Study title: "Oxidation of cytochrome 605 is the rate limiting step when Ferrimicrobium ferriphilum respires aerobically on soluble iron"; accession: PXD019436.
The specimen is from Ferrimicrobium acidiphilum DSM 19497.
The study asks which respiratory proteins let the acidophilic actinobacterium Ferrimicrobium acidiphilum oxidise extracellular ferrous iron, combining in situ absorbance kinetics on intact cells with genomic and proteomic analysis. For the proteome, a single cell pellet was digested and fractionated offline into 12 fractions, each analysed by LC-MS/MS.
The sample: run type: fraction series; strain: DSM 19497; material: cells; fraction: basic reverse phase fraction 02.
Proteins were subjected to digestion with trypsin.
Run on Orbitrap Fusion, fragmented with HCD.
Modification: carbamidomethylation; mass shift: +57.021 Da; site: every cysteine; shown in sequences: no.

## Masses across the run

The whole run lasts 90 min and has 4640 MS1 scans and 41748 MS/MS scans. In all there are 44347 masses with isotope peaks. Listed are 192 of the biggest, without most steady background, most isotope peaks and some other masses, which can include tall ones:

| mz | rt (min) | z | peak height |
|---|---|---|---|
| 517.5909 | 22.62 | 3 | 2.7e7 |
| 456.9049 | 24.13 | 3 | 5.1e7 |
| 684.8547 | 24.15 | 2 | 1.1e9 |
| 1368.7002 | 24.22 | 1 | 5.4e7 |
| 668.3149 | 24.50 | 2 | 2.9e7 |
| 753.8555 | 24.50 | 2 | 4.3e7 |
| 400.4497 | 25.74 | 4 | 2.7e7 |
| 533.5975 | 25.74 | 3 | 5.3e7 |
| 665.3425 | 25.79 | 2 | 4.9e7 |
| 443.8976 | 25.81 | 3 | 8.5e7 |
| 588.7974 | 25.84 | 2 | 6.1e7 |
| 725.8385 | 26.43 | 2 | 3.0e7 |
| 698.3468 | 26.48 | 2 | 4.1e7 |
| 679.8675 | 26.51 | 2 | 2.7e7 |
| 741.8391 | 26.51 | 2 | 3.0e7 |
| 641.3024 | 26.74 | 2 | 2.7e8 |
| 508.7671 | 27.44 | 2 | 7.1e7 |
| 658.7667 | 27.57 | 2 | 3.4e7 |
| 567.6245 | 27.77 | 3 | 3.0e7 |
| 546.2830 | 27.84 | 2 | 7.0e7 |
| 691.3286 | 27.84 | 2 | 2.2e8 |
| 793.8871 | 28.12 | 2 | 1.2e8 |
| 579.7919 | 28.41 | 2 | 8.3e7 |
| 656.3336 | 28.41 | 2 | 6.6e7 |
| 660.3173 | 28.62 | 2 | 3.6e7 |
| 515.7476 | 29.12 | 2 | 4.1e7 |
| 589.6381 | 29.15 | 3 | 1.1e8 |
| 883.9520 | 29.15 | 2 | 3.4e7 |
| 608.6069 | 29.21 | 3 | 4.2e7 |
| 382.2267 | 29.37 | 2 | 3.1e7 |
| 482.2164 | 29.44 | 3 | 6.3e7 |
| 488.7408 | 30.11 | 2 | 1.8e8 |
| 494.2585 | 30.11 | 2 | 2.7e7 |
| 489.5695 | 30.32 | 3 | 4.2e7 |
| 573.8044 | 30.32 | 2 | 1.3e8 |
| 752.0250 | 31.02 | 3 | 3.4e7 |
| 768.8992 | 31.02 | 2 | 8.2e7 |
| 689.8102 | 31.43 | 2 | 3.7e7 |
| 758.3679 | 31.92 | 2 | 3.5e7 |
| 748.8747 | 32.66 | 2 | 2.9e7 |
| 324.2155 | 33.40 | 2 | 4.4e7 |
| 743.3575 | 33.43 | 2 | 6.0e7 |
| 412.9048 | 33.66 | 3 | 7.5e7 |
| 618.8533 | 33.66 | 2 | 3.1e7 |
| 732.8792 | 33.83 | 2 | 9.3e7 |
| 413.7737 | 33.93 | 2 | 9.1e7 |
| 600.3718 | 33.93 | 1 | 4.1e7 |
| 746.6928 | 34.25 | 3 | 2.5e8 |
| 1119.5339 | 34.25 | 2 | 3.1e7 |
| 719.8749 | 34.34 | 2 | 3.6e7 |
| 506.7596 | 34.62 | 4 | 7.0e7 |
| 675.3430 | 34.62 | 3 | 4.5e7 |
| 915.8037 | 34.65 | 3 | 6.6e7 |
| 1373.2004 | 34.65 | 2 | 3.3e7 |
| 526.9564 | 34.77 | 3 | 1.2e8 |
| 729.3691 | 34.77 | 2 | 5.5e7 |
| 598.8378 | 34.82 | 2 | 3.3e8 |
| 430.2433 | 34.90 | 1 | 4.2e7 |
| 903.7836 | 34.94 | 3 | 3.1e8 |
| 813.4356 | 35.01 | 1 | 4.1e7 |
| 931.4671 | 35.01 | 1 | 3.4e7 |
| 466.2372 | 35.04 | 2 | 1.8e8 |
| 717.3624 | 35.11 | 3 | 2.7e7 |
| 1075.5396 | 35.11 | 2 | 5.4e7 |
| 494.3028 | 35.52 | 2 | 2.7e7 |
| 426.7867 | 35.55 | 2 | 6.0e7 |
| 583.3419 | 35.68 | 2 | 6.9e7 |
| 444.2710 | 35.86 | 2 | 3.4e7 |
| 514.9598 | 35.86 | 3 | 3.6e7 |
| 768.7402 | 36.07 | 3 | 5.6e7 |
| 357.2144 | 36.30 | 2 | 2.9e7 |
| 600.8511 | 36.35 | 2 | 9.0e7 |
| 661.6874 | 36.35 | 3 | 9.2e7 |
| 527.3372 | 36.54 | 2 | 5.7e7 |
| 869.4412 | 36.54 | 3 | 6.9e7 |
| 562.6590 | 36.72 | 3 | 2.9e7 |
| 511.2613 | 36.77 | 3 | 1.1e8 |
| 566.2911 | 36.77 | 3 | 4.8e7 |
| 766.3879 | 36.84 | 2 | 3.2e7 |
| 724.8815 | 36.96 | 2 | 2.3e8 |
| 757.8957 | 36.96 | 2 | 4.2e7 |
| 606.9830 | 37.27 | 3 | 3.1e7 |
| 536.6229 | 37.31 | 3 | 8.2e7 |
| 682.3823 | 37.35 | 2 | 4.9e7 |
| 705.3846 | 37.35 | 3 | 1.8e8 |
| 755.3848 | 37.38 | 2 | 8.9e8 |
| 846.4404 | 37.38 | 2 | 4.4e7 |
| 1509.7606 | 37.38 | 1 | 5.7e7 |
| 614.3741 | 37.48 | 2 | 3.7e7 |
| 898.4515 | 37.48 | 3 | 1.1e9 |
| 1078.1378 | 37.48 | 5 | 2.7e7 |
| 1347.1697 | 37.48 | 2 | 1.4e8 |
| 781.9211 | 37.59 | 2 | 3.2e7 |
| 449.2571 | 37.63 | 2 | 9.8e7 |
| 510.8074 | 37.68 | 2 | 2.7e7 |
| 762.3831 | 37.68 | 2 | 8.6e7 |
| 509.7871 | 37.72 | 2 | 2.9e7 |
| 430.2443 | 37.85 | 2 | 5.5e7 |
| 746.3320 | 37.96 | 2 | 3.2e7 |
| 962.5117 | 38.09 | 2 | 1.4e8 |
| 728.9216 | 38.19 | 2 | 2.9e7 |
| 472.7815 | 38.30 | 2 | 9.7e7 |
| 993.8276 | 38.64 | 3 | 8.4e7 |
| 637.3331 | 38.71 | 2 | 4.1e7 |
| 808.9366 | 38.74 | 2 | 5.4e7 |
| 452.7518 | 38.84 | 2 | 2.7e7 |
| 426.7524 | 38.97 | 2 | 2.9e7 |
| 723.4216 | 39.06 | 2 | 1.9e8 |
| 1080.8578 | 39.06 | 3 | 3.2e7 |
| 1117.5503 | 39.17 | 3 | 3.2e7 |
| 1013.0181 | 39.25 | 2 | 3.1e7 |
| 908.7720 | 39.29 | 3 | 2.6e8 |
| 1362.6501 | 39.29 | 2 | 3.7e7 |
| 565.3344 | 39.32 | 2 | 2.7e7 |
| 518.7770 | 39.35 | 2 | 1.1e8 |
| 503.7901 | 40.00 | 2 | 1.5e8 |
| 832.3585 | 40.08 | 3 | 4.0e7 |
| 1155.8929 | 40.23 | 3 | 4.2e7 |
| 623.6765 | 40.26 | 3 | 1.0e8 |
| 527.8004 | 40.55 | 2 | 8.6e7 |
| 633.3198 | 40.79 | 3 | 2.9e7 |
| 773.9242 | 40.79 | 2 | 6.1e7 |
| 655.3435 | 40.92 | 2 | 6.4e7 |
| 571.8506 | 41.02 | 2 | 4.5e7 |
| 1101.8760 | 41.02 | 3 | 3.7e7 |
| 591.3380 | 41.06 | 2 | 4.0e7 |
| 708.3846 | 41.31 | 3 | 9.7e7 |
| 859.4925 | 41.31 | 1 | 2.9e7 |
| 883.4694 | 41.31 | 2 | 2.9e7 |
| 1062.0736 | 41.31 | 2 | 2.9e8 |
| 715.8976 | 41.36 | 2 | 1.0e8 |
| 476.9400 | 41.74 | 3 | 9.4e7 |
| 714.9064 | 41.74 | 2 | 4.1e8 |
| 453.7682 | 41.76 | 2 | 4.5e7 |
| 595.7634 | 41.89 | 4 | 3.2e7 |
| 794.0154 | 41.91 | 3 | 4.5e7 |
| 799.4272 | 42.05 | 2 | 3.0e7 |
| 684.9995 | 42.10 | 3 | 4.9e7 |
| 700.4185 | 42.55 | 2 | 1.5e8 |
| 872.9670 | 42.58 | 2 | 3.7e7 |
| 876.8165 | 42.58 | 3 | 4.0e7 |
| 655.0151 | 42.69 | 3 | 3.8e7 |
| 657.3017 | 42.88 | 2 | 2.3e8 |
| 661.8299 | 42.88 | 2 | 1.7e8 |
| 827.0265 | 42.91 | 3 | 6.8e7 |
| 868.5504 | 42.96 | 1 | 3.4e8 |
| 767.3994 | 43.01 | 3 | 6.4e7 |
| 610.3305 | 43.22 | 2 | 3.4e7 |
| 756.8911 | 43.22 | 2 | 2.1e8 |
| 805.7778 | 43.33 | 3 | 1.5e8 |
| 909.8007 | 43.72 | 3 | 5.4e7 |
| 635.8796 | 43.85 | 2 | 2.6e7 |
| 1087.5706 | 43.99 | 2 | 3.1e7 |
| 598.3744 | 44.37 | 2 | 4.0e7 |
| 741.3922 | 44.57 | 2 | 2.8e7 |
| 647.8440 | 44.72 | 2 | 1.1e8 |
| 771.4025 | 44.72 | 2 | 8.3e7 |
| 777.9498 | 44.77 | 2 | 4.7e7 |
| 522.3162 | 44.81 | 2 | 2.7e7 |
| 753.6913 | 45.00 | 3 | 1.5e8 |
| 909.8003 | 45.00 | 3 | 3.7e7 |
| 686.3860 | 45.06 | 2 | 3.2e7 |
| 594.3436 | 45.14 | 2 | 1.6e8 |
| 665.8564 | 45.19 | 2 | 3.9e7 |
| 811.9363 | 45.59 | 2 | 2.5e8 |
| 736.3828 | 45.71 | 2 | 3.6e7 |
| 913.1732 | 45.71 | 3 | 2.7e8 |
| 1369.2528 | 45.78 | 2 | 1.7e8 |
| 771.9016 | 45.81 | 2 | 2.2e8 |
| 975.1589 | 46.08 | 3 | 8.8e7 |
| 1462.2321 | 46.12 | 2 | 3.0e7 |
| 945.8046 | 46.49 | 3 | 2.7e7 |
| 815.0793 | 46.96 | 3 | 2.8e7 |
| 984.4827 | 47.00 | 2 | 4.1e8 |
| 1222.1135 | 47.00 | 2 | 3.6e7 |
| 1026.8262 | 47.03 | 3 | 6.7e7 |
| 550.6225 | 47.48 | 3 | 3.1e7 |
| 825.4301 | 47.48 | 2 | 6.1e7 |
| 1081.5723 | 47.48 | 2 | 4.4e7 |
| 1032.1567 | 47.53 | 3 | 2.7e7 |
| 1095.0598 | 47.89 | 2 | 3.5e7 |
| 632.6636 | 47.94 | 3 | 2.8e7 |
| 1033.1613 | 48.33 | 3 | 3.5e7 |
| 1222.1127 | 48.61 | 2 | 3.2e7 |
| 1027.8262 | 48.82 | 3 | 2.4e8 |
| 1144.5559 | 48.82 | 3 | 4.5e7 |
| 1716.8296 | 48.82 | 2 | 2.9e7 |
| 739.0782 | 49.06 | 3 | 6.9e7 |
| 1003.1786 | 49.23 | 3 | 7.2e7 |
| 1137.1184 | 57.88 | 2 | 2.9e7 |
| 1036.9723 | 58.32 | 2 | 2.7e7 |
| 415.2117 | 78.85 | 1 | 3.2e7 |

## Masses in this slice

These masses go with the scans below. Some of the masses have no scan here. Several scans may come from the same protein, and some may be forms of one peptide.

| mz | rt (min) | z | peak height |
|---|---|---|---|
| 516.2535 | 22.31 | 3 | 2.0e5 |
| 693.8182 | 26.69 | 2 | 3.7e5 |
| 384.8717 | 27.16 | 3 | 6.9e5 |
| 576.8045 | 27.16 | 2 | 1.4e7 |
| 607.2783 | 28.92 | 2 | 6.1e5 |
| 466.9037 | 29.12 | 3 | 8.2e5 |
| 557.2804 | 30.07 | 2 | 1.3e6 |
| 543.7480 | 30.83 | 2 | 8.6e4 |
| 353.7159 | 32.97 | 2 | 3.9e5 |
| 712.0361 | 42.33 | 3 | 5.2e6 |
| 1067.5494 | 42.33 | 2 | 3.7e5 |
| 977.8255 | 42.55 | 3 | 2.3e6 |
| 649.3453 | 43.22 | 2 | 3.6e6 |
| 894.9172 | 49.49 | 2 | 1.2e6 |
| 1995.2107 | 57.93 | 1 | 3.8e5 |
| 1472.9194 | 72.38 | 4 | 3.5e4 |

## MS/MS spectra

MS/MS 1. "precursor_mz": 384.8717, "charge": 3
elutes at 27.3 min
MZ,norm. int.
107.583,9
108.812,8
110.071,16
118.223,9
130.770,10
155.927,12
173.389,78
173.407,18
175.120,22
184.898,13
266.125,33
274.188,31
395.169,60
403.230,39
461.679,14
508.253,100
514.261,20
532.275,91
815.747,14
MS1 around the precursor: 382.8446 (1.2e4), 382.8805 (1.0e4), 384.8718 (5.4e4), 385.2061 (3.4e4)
Suggested sequence: HQELIEEVR
ID confidence: confident, 99%
From: Fructose-1,6-bisphosphatase (glpX, A0A0D8FX58)
Fragment assignments: y1 = 175.120, y2 = 274.188, y3 = 403.230, y4 = 532.275, b2 = 266.125, b3 = 395.169, b4 = 508.253, y4-H2O = 514.261, immonium H = 110.071

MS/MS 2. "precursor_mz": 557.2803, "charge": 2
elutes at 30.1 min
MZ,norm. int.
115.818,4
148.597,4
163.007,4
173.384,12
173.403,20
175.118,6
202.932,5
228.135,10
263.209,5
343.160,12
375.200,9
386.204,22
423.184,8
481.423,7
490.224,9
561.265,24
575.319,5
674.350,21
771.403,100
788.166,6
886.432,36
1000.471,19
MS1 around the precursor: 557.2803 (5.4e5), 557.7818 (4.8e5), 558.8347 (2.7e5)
Suggested sequence: INDPLADAER
ID confidence: confident, 99%
From: Protein GrpE (grpE, A0A0D8FVC0)
Fragment assignments: y1 = 175.118, y3 = 375.200, y4 = 490.224, y5 = 561.265, y6 = 674.350, y7 = 771.403, y7(2+) = 386.204, y8 = 886.432, y9 = 1000.471, b2 = 228.135, b3 = 343.160

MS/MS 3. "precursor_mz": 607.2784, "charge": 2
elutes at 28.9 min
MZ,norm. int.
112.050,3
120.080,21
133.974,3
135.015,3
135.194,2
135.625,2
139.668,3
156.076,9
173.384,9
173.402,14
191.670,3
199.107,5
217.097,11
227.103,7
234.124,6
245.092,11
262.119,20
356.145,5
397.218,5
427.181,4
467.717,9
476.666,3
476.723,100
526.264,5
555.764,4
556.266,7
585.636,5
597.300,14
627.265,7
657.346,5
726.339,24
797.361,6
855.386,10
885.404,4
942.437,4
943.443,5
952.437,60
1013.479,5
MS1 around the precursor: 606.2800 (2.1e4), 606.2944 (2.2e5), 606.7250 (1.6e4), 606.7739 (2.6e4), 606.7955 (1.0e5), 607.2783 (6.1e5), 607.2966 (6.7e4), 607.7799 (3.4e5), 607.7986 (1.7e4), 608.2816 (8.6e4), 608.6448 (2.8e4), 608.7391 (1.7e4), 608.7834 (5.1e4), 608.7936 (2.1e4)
Suggested sequence: FNPEEAEAVAH
ID confidence: confident, 99%
From: Protein GrpE (grpE, A0A0D8FVC0)
Fragment assignments: y1 = 156.076, y4 = 397.218, y5 = 526.264, y6 = 597.300, y7 = 726.339, y8 = 855.386, y9 = 952.437, y9(2+) = 476.723, b2 = 262.119, y9-H2O(2+) = 467.717, b2-NH3 = 245.092, a2 = 234.124, internal-PE-CO = 199.107, internal-PE = 227.103, internal-PEE = 356.145, internal-PEEA = 427.181, internal-PEEAEA = 627.265, immonium F = 120.080

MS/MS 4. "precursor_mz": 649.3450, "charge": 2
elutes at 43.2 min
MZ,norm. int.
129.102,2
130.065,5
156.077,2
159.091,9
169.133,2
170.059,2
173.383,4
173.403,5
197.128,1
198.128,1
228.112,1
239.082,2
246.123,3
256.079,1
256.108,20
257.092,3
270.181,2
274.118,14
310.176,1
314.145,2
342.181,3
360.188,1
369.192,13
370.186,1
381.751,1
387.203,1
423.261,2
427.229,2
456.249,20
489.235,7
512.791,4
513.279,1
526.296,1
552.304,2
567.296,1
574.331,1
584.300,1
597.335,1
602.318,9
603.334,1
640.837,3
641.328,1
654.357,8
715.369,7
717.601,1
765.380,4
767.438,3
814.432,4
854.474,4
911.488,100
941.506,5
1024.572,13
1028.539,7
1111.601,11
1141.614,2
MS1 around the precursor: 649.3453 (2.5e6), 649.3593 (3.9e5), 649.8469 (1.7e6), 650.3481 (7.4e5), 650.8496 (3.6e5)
Suggested sequence: WSIPVYEIYK
ID confidence: confident, 99%
From: Cysteine--tRNA ligase (cysS1, A0A0D8FWK9)
Fragment assignments: y2 = 310.176, y3 = 423.261, y4 = 552.304, y5 = 715.369, y6 = 814.432, y7 = 911.488, y7(2+) = 456.249, y8 = 1024.572, y8(2+) = 512.791, y9 = 1111.601, b2 = 274.118, b3 = 387.203, y1-H2O = 129.102, b2-H2O = 256.108, b3-H2O = 369.192, a2 = 246.123, precursor-NH3(2+) = 640.837, internal-PV-CO = 169.133, internal-PV = 197.128, internal-PVYE = 489.235, internal-PVYEI = 602.318, internal-PVYEIY = 765.380, immonium W = 159.091

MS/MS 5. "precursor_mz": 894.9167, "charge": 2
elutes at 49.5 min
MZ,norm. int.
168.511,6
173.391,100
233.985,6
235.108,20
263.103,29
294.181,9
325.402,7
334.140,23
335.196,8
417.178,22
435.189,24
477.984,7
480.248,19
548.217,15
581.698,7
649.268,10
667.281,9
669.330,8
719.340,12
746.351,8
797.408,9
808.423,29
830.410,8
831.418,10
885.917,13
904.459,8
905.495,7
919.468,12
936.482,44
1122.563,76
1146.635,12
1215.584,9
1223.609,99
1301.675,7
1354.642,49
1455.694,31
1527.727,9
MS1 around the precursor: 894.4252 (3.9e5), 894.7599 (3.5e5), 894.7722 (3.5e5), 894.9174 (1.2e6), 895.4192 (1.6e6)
Suggested sequence: DFATMTWQNTIDAFK
ID confidence: confident, 99%
From: Putative deoxyribonuclease YcfH (ycfH, A0A0D8FX32)
Fragment assignments: y2 = 294.181, y4 = 480.248, y7 = 808.423, y8 = 936.482, y9 = 1122.563, y10 = 1223.609, y11 = 1354.642, y12 = 1455.694, b2 = 263.103, b3 = 334.140, b4 = 435.189, b6 = 667.281, y12-H2O(2+) = 719.340, b4-H2O = 417.178, b5-H2O = 548.217, b6-H2O = 649.268, a2 = 235.108, precursor-H2O(2+) = 885.917

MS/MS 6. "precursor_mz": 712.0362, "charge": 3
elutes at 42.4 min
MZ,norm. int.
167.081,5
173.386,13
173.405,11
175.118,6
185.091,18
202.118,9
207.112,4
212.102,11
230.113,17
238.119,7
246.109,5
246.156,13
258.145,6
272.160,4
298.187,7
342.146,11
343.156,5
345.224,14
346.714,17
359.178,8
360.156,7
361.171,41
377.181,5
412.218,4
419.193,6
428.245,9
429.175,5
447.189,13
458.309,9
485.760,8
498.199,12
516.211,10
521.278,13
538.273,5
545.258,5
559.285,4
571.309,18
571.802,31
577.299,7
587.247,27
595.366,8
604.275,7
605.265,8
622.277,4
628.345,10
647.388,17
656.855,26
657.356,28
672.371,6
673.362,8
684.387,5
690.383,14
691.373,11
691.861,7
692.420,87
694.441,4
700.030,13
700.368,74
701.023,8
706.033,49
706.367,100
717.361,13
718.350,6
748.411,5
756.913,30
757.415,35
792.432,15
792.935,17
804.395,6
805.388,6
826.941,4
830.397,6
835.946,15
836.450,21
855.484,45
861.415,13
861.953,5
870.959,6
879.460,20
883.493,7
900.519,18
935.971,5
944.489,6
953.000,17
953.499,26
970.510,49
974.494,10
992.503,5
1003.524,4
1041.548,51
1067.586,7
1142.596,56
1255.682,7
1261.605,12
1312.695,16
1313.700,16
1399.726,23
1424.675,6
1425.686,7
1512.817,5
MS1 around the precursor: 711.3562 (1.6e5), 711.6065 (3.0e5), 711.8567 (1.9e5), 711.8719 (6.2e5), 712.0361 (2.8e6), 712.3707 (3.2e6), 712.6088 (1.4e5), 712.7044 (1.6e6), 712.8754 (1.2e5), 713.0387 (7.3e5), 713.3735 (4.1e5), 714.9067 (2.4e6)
Suggested sequence: QTFSSALSGLTAN(+0.98)YPHLVAR
ID confidence: confident, 99%
From: PBP domain-containing protein (FEAC_05050, A0A0D8FYS0)
Fragment assignments: y1 = 175.118, y2 = 246.156, y3 = 345.224, y4 = 458.309, y5 = 595.366, y5(2+) = 298.187, y6 = 692.420, y6(2+) = 346.714, y7 = 855.484, y7(2+) = 428.245, y8 = 970.510, y8(2+) = 485.760, y9 = 1041.548, y9(2+) = 521.278, y10 = 1142.596, y10(2+) = 571.802, y11 = 1255.682, y11(2+) = 628.345, y12 = 1312.695, y12(2+) = 656.855, y13 = 1399.726, y13(2+) = 700.368, y14 = 1512.817, y14(2+) = 756.913, y15(2+) = 792.432, y16(2+) = 835.946, y17(2+) = 879.460, y18(2+) = 953.000, y19(2+) = 1003.524, b2 = 230.113, b3 = 377.181, b6 = 622.277, b10 = 992.503, y13-H2O(2+) = 691.373, y13-NH3(2+) = 691.861, y16-H2O(2+) = 826.941, y17-NH3(2+) = 870.959, y18-NH3(2+) = 944.489, b2-H2O = 212.102, b3-NH3 = 360.156, b4-NH3 = 447.189, b6-H2O = 604.275, b7-H2O = 717.361, b8-H2O = 804.395, b9-H2O = 861.415, b10-H2O = 974.494, b13-H2O = 1261.605, b14-H2O = 1424.675, b18-H2O(2+) = 935.971, a2 = 202.118, precursor-H2O(3+) = 706.033, precursor-NH3(3+) = 706.367, internal-SSA = 246.109, internal-LSG = 258.145, internal-SAL = 272.160, y12(2+) iso1 = 657.356, y14(2+) iso1 = 757.415, y15(2+) iso1 = 792.935, y16(2+) iso1 = 836.450, y18(2+) iso1 = 953.499, y12 iso1 = 1313.700, b14-H2O iso1 = 1425.686

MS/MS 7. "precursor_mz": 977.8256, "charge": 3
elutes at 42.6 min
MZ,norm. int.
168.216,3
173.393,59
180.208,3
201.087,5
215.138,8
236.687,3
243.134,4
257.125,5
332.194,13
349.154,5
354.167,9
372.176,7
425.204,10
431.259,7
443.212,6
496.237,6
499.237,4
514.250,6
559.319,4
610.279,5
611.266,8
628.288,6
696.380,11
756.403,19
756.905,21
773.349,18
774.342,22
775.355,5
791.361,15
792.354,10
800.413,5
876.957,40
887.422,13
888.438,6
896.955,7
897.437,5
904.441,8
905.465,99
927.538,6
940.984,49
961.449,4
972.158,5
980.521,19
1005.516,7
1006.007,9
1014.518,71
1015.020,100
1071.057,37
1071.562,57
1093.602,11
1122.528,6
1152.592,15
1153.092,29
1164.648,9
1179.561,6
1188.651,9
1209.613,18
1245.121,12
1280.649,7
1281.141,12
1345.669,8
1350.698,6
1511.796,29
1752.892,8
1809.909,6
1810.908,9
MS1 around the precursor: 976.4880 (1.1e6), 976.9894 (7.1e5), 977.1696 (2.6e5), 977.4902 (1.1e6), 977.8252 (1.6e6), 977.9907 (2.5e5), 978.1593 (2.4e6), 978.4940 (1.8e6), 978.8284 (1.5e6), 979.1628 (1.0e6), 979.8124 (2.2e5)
Suggested sequence: ELEAANYIFAGPGSPSYALGNLHQVGAGK
ID confidence: confident, 99%
From: Cysteine--tRNA ligase (cysS1, A0A0D8FWK9)
Fragment assignments: y4 = 332.194, y5 = 431.259, y6 = 559.319, y7 = 696.380, y10 = 980.521, y11 = 1093.602, y12 = 1164.648, y15 = 1511.796, y15(2+) = 756.403, y18 = 1752.892, y18(2+) = 876.957, y19 = 1809.909, y19(2+) = 905.465, y20(2+) = 940.984, y21(2+) = 1014.518, y22(2+) = 1071.057, y23(2+) = 1152.592, y24(2+) = 1209.613, y25(2+) = 1245.121, y26(2+) = 1280.649, b2 = 243.134, b3 = 372.176, b4 = 443.212, b5 = 514.250, b6 = 628.288, b7 = 791.361, b8 = 904.441, b10 = 1122.528, b11 = 1179.561, y19-NH3(2+) = 896.955, y21-H2O(2+) = 1005.516, y21-NH3(2+) = 1006.007, b3-H2O = 354.167, b4-H2O = 425.204, b5-H2O = 496.237, b6-H2O = 610.279, b6-NH3 = 611.266, b7-H2O = 773.349, b7-NH3 = 774.342, b8-NH3 = 887.422, a2 = 215.138, precursor-NH3(3+) = 972.158, internal-EA = 201.087, internal-AAN = 257.125, y15(2+) iso1 = 756.905, y21(2+) iso1 = 1015.020, y22(2+) iso1 = 1071.562, y23(2+) iso1 = 1153.092, y26(2+) iso1 = 1281.141, y19 iso1 = 1810.908

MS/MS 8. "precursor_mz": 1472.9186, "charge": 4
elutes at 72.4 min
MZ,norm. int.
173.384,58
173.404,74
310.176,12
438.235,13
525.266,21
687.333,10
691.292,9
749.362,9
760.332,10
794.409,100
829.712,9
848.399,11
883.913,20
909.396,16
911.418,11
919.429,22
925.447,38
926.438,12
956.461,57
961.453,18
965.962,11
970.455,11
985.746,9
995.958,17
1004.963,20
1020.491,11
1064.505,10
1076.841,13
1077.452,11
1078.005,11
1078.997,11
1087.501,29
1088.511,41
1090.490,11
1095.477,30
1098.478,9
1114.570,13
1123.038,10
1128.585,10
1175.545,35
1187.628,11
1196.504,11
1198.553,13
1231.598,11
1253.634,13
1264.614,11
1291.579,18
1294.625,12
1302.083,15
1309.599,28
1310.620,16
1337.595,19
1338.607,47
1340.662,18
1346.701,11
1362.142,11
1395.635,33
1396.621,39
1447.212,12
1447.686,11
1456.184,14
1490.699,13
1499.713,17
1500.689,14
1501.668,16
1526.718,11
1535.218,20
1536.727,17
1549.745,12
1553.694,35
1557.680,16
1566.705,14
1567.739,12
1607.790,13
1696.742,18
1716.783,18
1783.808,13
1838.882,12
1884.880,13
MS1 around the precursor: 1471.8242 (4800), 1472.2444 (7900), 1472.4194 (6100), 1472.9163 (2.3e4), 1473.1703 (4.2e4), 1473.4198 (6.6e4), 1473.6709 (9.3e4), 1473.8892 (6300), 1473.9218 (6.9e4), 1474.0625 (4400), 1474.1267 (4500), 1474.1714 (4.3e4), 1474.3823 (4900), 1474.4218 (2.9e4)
Suggested sequence: no confident match

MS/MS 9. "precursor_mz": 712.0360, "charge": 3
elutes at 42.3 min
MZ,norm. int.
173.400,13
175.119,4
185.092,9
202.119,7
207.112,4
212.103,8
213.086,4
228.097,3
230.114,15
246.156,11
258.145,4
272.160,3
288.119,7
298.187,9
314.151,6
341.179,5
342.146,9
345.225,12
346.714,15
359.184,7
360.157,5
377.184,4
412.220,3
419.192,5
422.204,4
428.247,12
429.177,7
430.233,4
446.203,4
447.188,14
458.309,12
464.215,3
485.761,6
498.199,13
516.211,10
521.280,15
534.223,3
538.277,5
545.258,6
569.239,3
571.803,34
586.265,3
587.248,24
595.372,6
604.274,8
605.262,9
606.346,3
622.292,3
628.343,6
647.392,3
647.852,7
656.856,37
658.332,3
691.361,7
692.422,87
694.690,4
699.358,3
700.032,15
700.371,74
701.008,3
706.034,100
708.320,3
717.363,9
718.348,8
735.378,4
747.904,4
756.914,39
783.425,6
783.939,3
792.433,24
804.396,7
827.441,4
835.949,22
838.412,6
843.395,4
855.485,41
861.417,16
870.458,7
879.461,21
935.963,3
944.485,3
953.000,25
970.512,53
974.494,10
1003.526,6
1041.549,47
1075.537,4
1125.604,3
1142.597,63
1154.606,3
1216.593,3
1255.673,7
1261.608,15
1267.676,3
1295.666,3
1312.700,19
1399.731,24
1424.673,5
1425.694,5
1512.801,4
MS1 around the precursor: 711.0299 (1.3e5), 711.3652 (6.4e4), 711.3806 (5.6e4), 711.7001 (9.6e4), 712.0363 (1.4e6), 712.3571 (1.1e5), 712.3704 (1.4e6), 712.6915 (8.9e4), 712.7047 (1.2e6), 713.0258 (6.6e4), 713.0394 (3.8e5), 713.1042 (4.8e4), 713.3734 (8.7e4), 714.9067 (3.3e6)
The same precursor as scan 6 and at about the same time. Shared peaks include scan 6's y13, y13(2+), y14(2+), y15(2+), y16(2+), y17(2+), y18(2+) and y19(2+).
Suggested sequence: QTFSSALSGLTAN(+0.98)YPHLVAR
ID confidence: confident, 99%
From: PBP domain-containing protein (FEAC_05050, A0A0D8FYS0)
Fragment assignments: y1 = 175.119, y2 = 246.156, y3 = 345.225, y4 = 458.309, y5 = 595.372, y5(2+) = 298.187, y6 = 692.422, y6(2+) = 346.714, y7 = 855.485, y7(2+) = 428.247, y8 = 970.512, y8(2+) = 485.761, y9 = 1041.549, y9(2+) = 521.280, y10 = 1142.597, y10(2+) = 571.803, y11 = 1255.673, y11(2+) = 628.343, y12 = 1312.700, y12(2+) = 656.856, y13 = 1399.731, y13(2+) = 700.371, y14(2+) = 756.914, y15(2+) = 792.433, y16(2+) = 835.949, y17(2+) = 879.461, y18(2+) = 953.000, y19(2+) = 1003.526, b2 = 230.114, b3 = 377.184, b4 = 464.215, y12-NH3 = 1295.666, y12-H2O(2+) = 647.852, y13-H2O(2+) = 691.361, y14-H2O(2+) = 747.904, y15-H2O(2+) = 783.425, y16-NH3(2+) = 827.441, y17-H2O(2+) = 870.458, y18-NH3(2+) = 944.485, b2-H2O = 212.103, b2-NH3 = 213.086, b3-NH3 = 360.157, b4-H2O = 446.203, b4-NH3 = 447.188, b5-NH3 = 534.223, b6-H2O = 604.274, b6-NH3 = 605.262, b7-H2O = 717.363, b7-NH3 = 718.348, b8-H2O = 804.396, b9-H2O = 861.417, b10-H2O = 974.494, b11-H2O = 1075.537, b13-H2O = 1261.608, b14-H2O = 1424.673, b18-H2O(2+) = 935.963, a2 = 202.119, precursor-H2O(3+) = 706.034, internal-LSG = 258.145, internal-SAL = 272.160, internal-TAN(+0.98) = 288.119

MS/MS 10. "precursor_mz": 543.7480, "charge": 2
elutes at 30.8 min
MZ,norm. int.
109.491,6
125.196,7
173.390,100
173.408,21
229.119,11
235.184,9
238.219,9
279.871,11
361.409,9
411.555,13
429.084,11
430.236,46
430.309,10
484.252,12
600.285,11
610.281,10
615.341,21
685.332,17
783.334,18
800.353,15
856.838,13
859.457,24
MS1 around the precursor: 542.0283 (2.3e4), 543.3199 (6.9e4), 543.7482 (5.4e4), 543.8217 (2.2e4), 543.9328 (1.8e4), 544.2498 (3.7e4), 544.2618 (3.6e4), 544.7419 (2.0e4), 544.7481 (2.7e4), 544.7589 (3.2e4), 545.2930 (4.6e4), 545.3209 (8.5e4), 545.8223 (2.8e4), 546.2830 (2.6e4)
Suggested sequence: (+42.01)-MLDNSPPDR
ID confidence: fairly confident, 90%
From: Fructose-1,6-bisphosphatase (glpX, A0A0D8FX58)
Fragment assignments: y4 = 484.252, y6 = 685.332, y7 = 800.353, y7-NH3 = 783.334

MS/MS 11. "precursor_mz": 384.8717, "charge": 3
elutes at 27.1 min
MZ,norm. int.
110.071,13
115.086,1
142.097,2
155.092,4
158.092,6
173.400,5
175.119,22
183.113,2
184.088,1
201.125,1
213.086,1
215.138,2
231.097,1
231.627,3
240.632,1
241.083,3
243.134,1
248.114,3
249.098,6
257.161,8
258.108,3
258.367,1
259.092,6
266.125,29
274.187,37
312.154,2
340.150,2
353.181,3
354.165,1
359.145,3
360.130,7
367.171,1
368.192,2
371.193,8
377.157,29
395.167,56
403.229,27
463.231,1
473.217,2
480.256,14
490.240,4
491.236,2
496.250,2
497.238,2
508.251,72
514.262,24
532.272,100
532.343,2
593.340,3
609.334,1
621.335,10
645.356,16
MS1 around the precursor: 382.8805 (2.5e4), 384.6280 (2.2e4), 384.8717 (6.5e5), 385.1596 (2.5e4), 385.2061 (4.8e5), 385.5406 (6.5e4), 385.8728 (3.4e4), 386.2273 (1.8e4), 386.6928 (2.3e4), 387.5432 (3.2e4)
The same precursor as scan 1 and at about the same time. Shared peaks include scan 1's b2, b3, b4, y1, y2, y3 and y4.
Suggested sequence: HQELIEEVR
ID confidence: confident, 99%
From: Fructose-1,6-bisphosphatase (glpX, A0A0D8FX58)
Fragment assignments: y1 = 175.119, y2 = 274.187, y3 = 403.229, y4 = 532.272, y5 = 645.356, b2 = 266.125, b3 = 395.167, b4 = 508.251, b5 = 621.335, y1-NH3 = 158.092, y2-NH3 = 257.161, y4-H2O = 514.262, b2-H2O = 248.114, b2-NH3 = 249.098, b3-H2O = 377.157, b4-H2O = 490.240, a3 = 367.171, a4 = 480.256, a5 = 593.340, internal-EL-CO = 215.138, internal-EE-CO = 231.097, internal-EE-H2O = 241.083, internal-EL = 243.134, internal-QE = 258.108, internal-EE = 259.092, internal-QEL-H2O = 353.181, internal-QEL = 371.193, immonium H = 110.071

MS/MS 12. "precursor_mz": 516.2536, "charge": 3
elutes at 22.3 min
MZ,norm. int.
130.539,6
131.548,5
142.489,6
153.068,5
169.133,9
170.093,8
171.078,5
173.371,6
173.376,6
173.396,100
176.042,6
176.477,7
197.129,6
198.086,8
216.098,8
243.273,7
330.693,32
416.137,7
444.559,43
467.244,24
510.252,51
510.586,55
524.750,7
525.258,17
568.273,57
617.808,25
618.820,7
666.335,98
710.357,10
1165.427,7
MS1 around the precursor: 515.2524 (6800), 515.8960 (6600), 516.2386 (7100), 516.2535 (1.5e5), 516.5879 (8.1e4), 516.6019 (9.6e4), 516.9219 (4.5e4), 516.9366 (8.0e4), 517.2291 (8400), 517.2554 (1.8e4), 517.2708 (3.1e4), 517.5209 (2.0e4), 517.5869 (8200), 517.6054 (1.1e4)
Suggested sequence: QSPVSDGTDSRLER
ID confidence: fairly confident, 90%
From: Cysteine--tRNA ligase (cysS1, A0A0D8FWK9)
Fragment assignments: y5(2+) = 330.693, y8(2+) = 467.244, y9(2+) = 524.750, y10(2+) = 568.273, y11(2+) = 617.808, y12(2+) = 666.335, y12(3+) = 444.559, b2 = 216.098, b2-H2O = 198.086, precursor-H2O(3+) = 510.252, precursor-NH3(3+) = 510.586, internal-PV-CO = 169.133, internal-PV = 197.129

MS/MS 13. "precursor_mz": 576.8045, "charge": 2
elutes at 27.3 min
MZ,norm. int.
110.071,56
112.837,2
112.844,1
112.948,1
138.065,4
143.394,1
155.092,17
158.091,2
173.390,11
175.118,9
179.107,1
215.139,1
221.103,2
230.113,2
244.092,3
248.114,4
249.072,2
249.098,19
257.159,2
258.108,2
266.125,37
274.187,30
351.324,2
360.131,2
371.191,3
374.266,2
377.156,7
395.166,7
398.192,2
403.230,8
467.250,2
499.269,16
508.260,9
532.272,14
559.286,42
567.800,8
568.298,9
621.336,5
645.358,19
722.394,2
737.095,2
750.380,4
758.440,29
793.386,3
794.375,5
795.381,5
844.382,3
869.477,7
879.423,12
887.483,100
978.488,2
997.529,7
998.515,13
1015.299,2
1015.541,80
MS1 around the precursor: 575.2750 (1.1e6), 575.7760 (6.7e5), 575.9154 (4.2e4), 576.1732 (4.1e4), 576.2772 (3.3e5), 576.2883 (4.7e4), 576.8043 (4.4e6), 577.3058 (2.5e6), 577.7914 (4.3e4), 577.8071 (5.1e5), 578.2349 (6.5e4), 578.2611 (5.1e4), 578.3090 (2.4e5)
The same neutral mass as scan 1, in a different charge state and at about the same time. The peaks in common include that scan's b2, b3, y1, y2, y3 and y4.
Suggested sequence: HQELIEEVR
ID confidence: confident, 99%
From: Fructose-1,6-bisphosphatase (glpX, A0A0D8FX58)
Fragment assignments: y1 = 175.118, y2 = 274.187, y3 = 403.230, y4 = 532.272, y5 = 645.358, y6 = 758.440, y7 = 887.483, y8 = 1015.541, b2 = 266.125, b3 = 395.166, b5 = 621.336, b6 = 750.380, b7 = 879.423, b8 = 978.488, y1-NH3 = 158.091, y2-NH3 = 257.159, y7-H2O = 869.477, y8-H2O = 997.529, y8-NH3 = 998.515, y8-H2O(2+) = 499.269, b2-H2O = 248.114, b2-NH3 = 249.098, b3-H2O = 377.156, precursor-H2O(2+) = 567.800, internal-QE-CO = 230.113, internal-QE = 258.108, internal-QEL = 371.191, immonium H = 110.071, precursor-H2O(2+) iso1 = 568.298

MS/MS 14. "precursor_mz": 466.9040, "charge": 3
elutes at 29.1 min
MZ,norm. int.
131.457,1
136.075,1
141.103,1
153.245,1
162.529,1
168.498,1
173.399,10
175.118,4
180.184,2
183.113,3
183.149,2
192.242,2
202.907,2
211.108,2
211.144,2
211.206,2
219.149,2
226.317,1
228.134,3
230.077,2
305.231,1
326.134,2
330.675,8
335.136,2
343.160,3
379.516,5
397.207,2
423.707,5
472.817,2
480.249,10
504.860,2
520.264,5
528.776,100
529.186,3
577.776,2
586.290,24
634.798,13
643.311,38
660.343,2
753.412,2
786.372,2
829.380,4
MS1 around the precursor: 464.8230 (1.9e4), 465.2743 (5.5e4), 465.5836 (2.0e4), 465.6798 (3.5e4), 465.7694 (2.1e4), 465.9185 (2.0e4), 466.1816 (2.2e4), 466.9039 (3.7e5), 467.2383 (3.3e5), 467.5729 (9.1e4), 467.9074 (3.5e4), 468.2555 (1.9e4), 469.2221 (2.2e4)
Relative to scan 2, this peptide measures about 285.14 Da heavier. Shared peaks include scan 2's b2, b3 and y1. Shifted by that mass, divided by the ion's charge: scan 2's y3 to 660.343 (y5 here), y7(2+) to 528.776 (y9(2+) here).
Suggested sequence: INDPLADAERER
ID confidence: confident, 99%
From: Protein GrpE (grpE, A0A0D8FVC0)
Fragment assignments: y1 = 175.118, y5 = 660.343, y5(2+) = 330.675, y7(2+) = 423.707, y8(2+) = 480.249, y9(2+) = 528.776, y10(2+) = 586.290, y11(2+) = 643.311, b2 = 228.134, b3 = 343.160, y7-NH3 = 829.380, y9-NH3(2+) = 520.264, y10-NH3(2+) = 577.776, y11-NH3(2+) = 634.798, b2-NH3 = 211.108, b3-NH3 = 326.134, internal-PL-CO = 183.149, internal-PL = 211.144, internal-ND = 230.077, internal-DPLA = 397.207

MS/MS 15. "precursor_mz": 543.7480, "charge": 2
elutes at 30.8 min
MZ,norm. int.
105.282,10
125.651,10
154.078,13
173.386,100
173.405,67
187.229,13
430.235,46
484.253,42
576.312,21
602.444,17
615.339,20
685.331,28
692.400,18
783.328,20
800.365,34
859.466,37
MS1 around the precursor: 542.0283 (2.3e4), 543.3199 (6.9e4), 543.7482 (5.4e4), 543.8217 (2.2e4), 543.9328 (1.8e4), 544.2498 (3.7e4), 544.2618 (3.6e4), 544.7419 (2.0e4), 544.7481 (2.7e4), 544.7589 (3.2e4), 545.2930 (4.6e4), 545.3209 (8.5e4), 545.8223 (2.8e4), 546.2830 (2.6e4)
The same precursor as scan 10 and at about the same time. Recurring here: scan 10's y4, y6 and y7.
Suggested sequence: (+42.01)-MLDNSPPDR
ID confidence: fairly confident, 90%
From: Fructose-1,6-bisphosphatase (glpX, A0A0D8FX58)
Fragment assignments: y4 = 484.253, y6 = 685.331, y7 = 800.365, y7-NH3 = 783.328

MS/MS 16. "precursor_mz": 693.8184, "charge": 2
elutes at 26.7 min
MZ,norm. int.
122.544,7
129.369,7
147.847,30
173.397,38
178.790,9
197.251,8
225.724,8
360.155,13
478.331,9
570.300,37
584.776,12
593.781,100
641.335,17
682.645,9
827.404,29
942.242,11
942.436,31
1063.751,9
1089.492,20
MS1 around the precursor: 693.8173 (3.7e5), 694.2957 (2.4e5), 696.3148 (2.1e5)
Suggested sequence: EAPFDGEAPSNPR
ID confidence: confident, 99%
From: Protein GrpE (grpE, A0A0D8FVC0)
Fragment assignments: y5 = 570.300, y6 = 641.335, y8 = 827.404, y9 = 942.436, y10 = 1089.492, y11(2+) = 593.781, y11-H2O(2+) = 584.776, internal-PFD = 360.155

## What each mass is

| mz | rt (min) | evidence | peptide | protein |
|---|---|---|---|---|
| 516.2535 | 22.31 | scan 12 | QSPVSDGTDSRLER | cysS1 |
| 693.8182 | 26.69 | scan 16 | EAPFDGEAPSNPR | grpE |
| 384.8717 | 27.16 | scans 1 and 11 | HQELIEEVR | glpX |
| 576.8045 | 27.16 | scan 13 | HQELIEEVR | glpX |
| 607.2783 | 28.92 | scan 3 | FNPEEAEAVAH | grpE |
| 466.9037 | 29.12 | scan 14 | INDPLADAERER | grpE |
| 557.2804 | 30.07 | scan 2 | INDPLADAER | grpE |
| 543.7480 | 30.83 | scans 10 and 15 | (+42.01)-MLDNSPPDR | glpX |
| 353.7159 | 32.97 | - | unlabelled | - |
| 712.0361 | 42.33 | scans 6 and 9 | QTFSSALSGLTAN(+0.98)YPHLVAR | PBP domain-containing protein (A0A0D8FYS0) |
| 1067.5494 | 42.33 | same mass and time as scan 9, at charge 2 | QTFSSALSGLTAN(+0.98)YPHLVAR | PBP domain-containing protein (A0A0D8FYS0) |
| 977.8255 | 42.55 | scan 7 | ELEAANYIFAGPGSPSYALGNLHQVGAGK | cysS1 |
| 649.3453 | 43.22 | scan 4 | WSIPVYEIYK | cysS1 |
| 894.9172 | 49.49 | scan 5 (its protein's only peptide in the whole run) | DFATMTWQNTIDAFK | ycfH (rests on one peptide) |
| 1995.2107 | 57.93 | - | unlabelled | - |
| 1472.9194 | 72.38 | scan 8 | unlabelled | - |

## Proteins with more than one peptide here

- Scans 1, 10, 11, 13 and 15: 2 peptides of Fructose-1,6-bisphosphatase (glpX, A0A0D8FX58). These scans cover residues 1-9 and 174-182 of its 328 residues.
- Scans 2, 3, 14 and 16: 4 peptides of Protein GrpE (grpE, A0A0D8FVC0). These scans cover residues 22-34, 102-113 and 206-216 of its 250 residues.
- Scans 4, 7 and 12: 3 peptides of Cysteine--tRNA ligase (cysS1, A0A0D8FWK9). These scans cover residues 88-116, 141-150 and 267-280 of its 383 residues.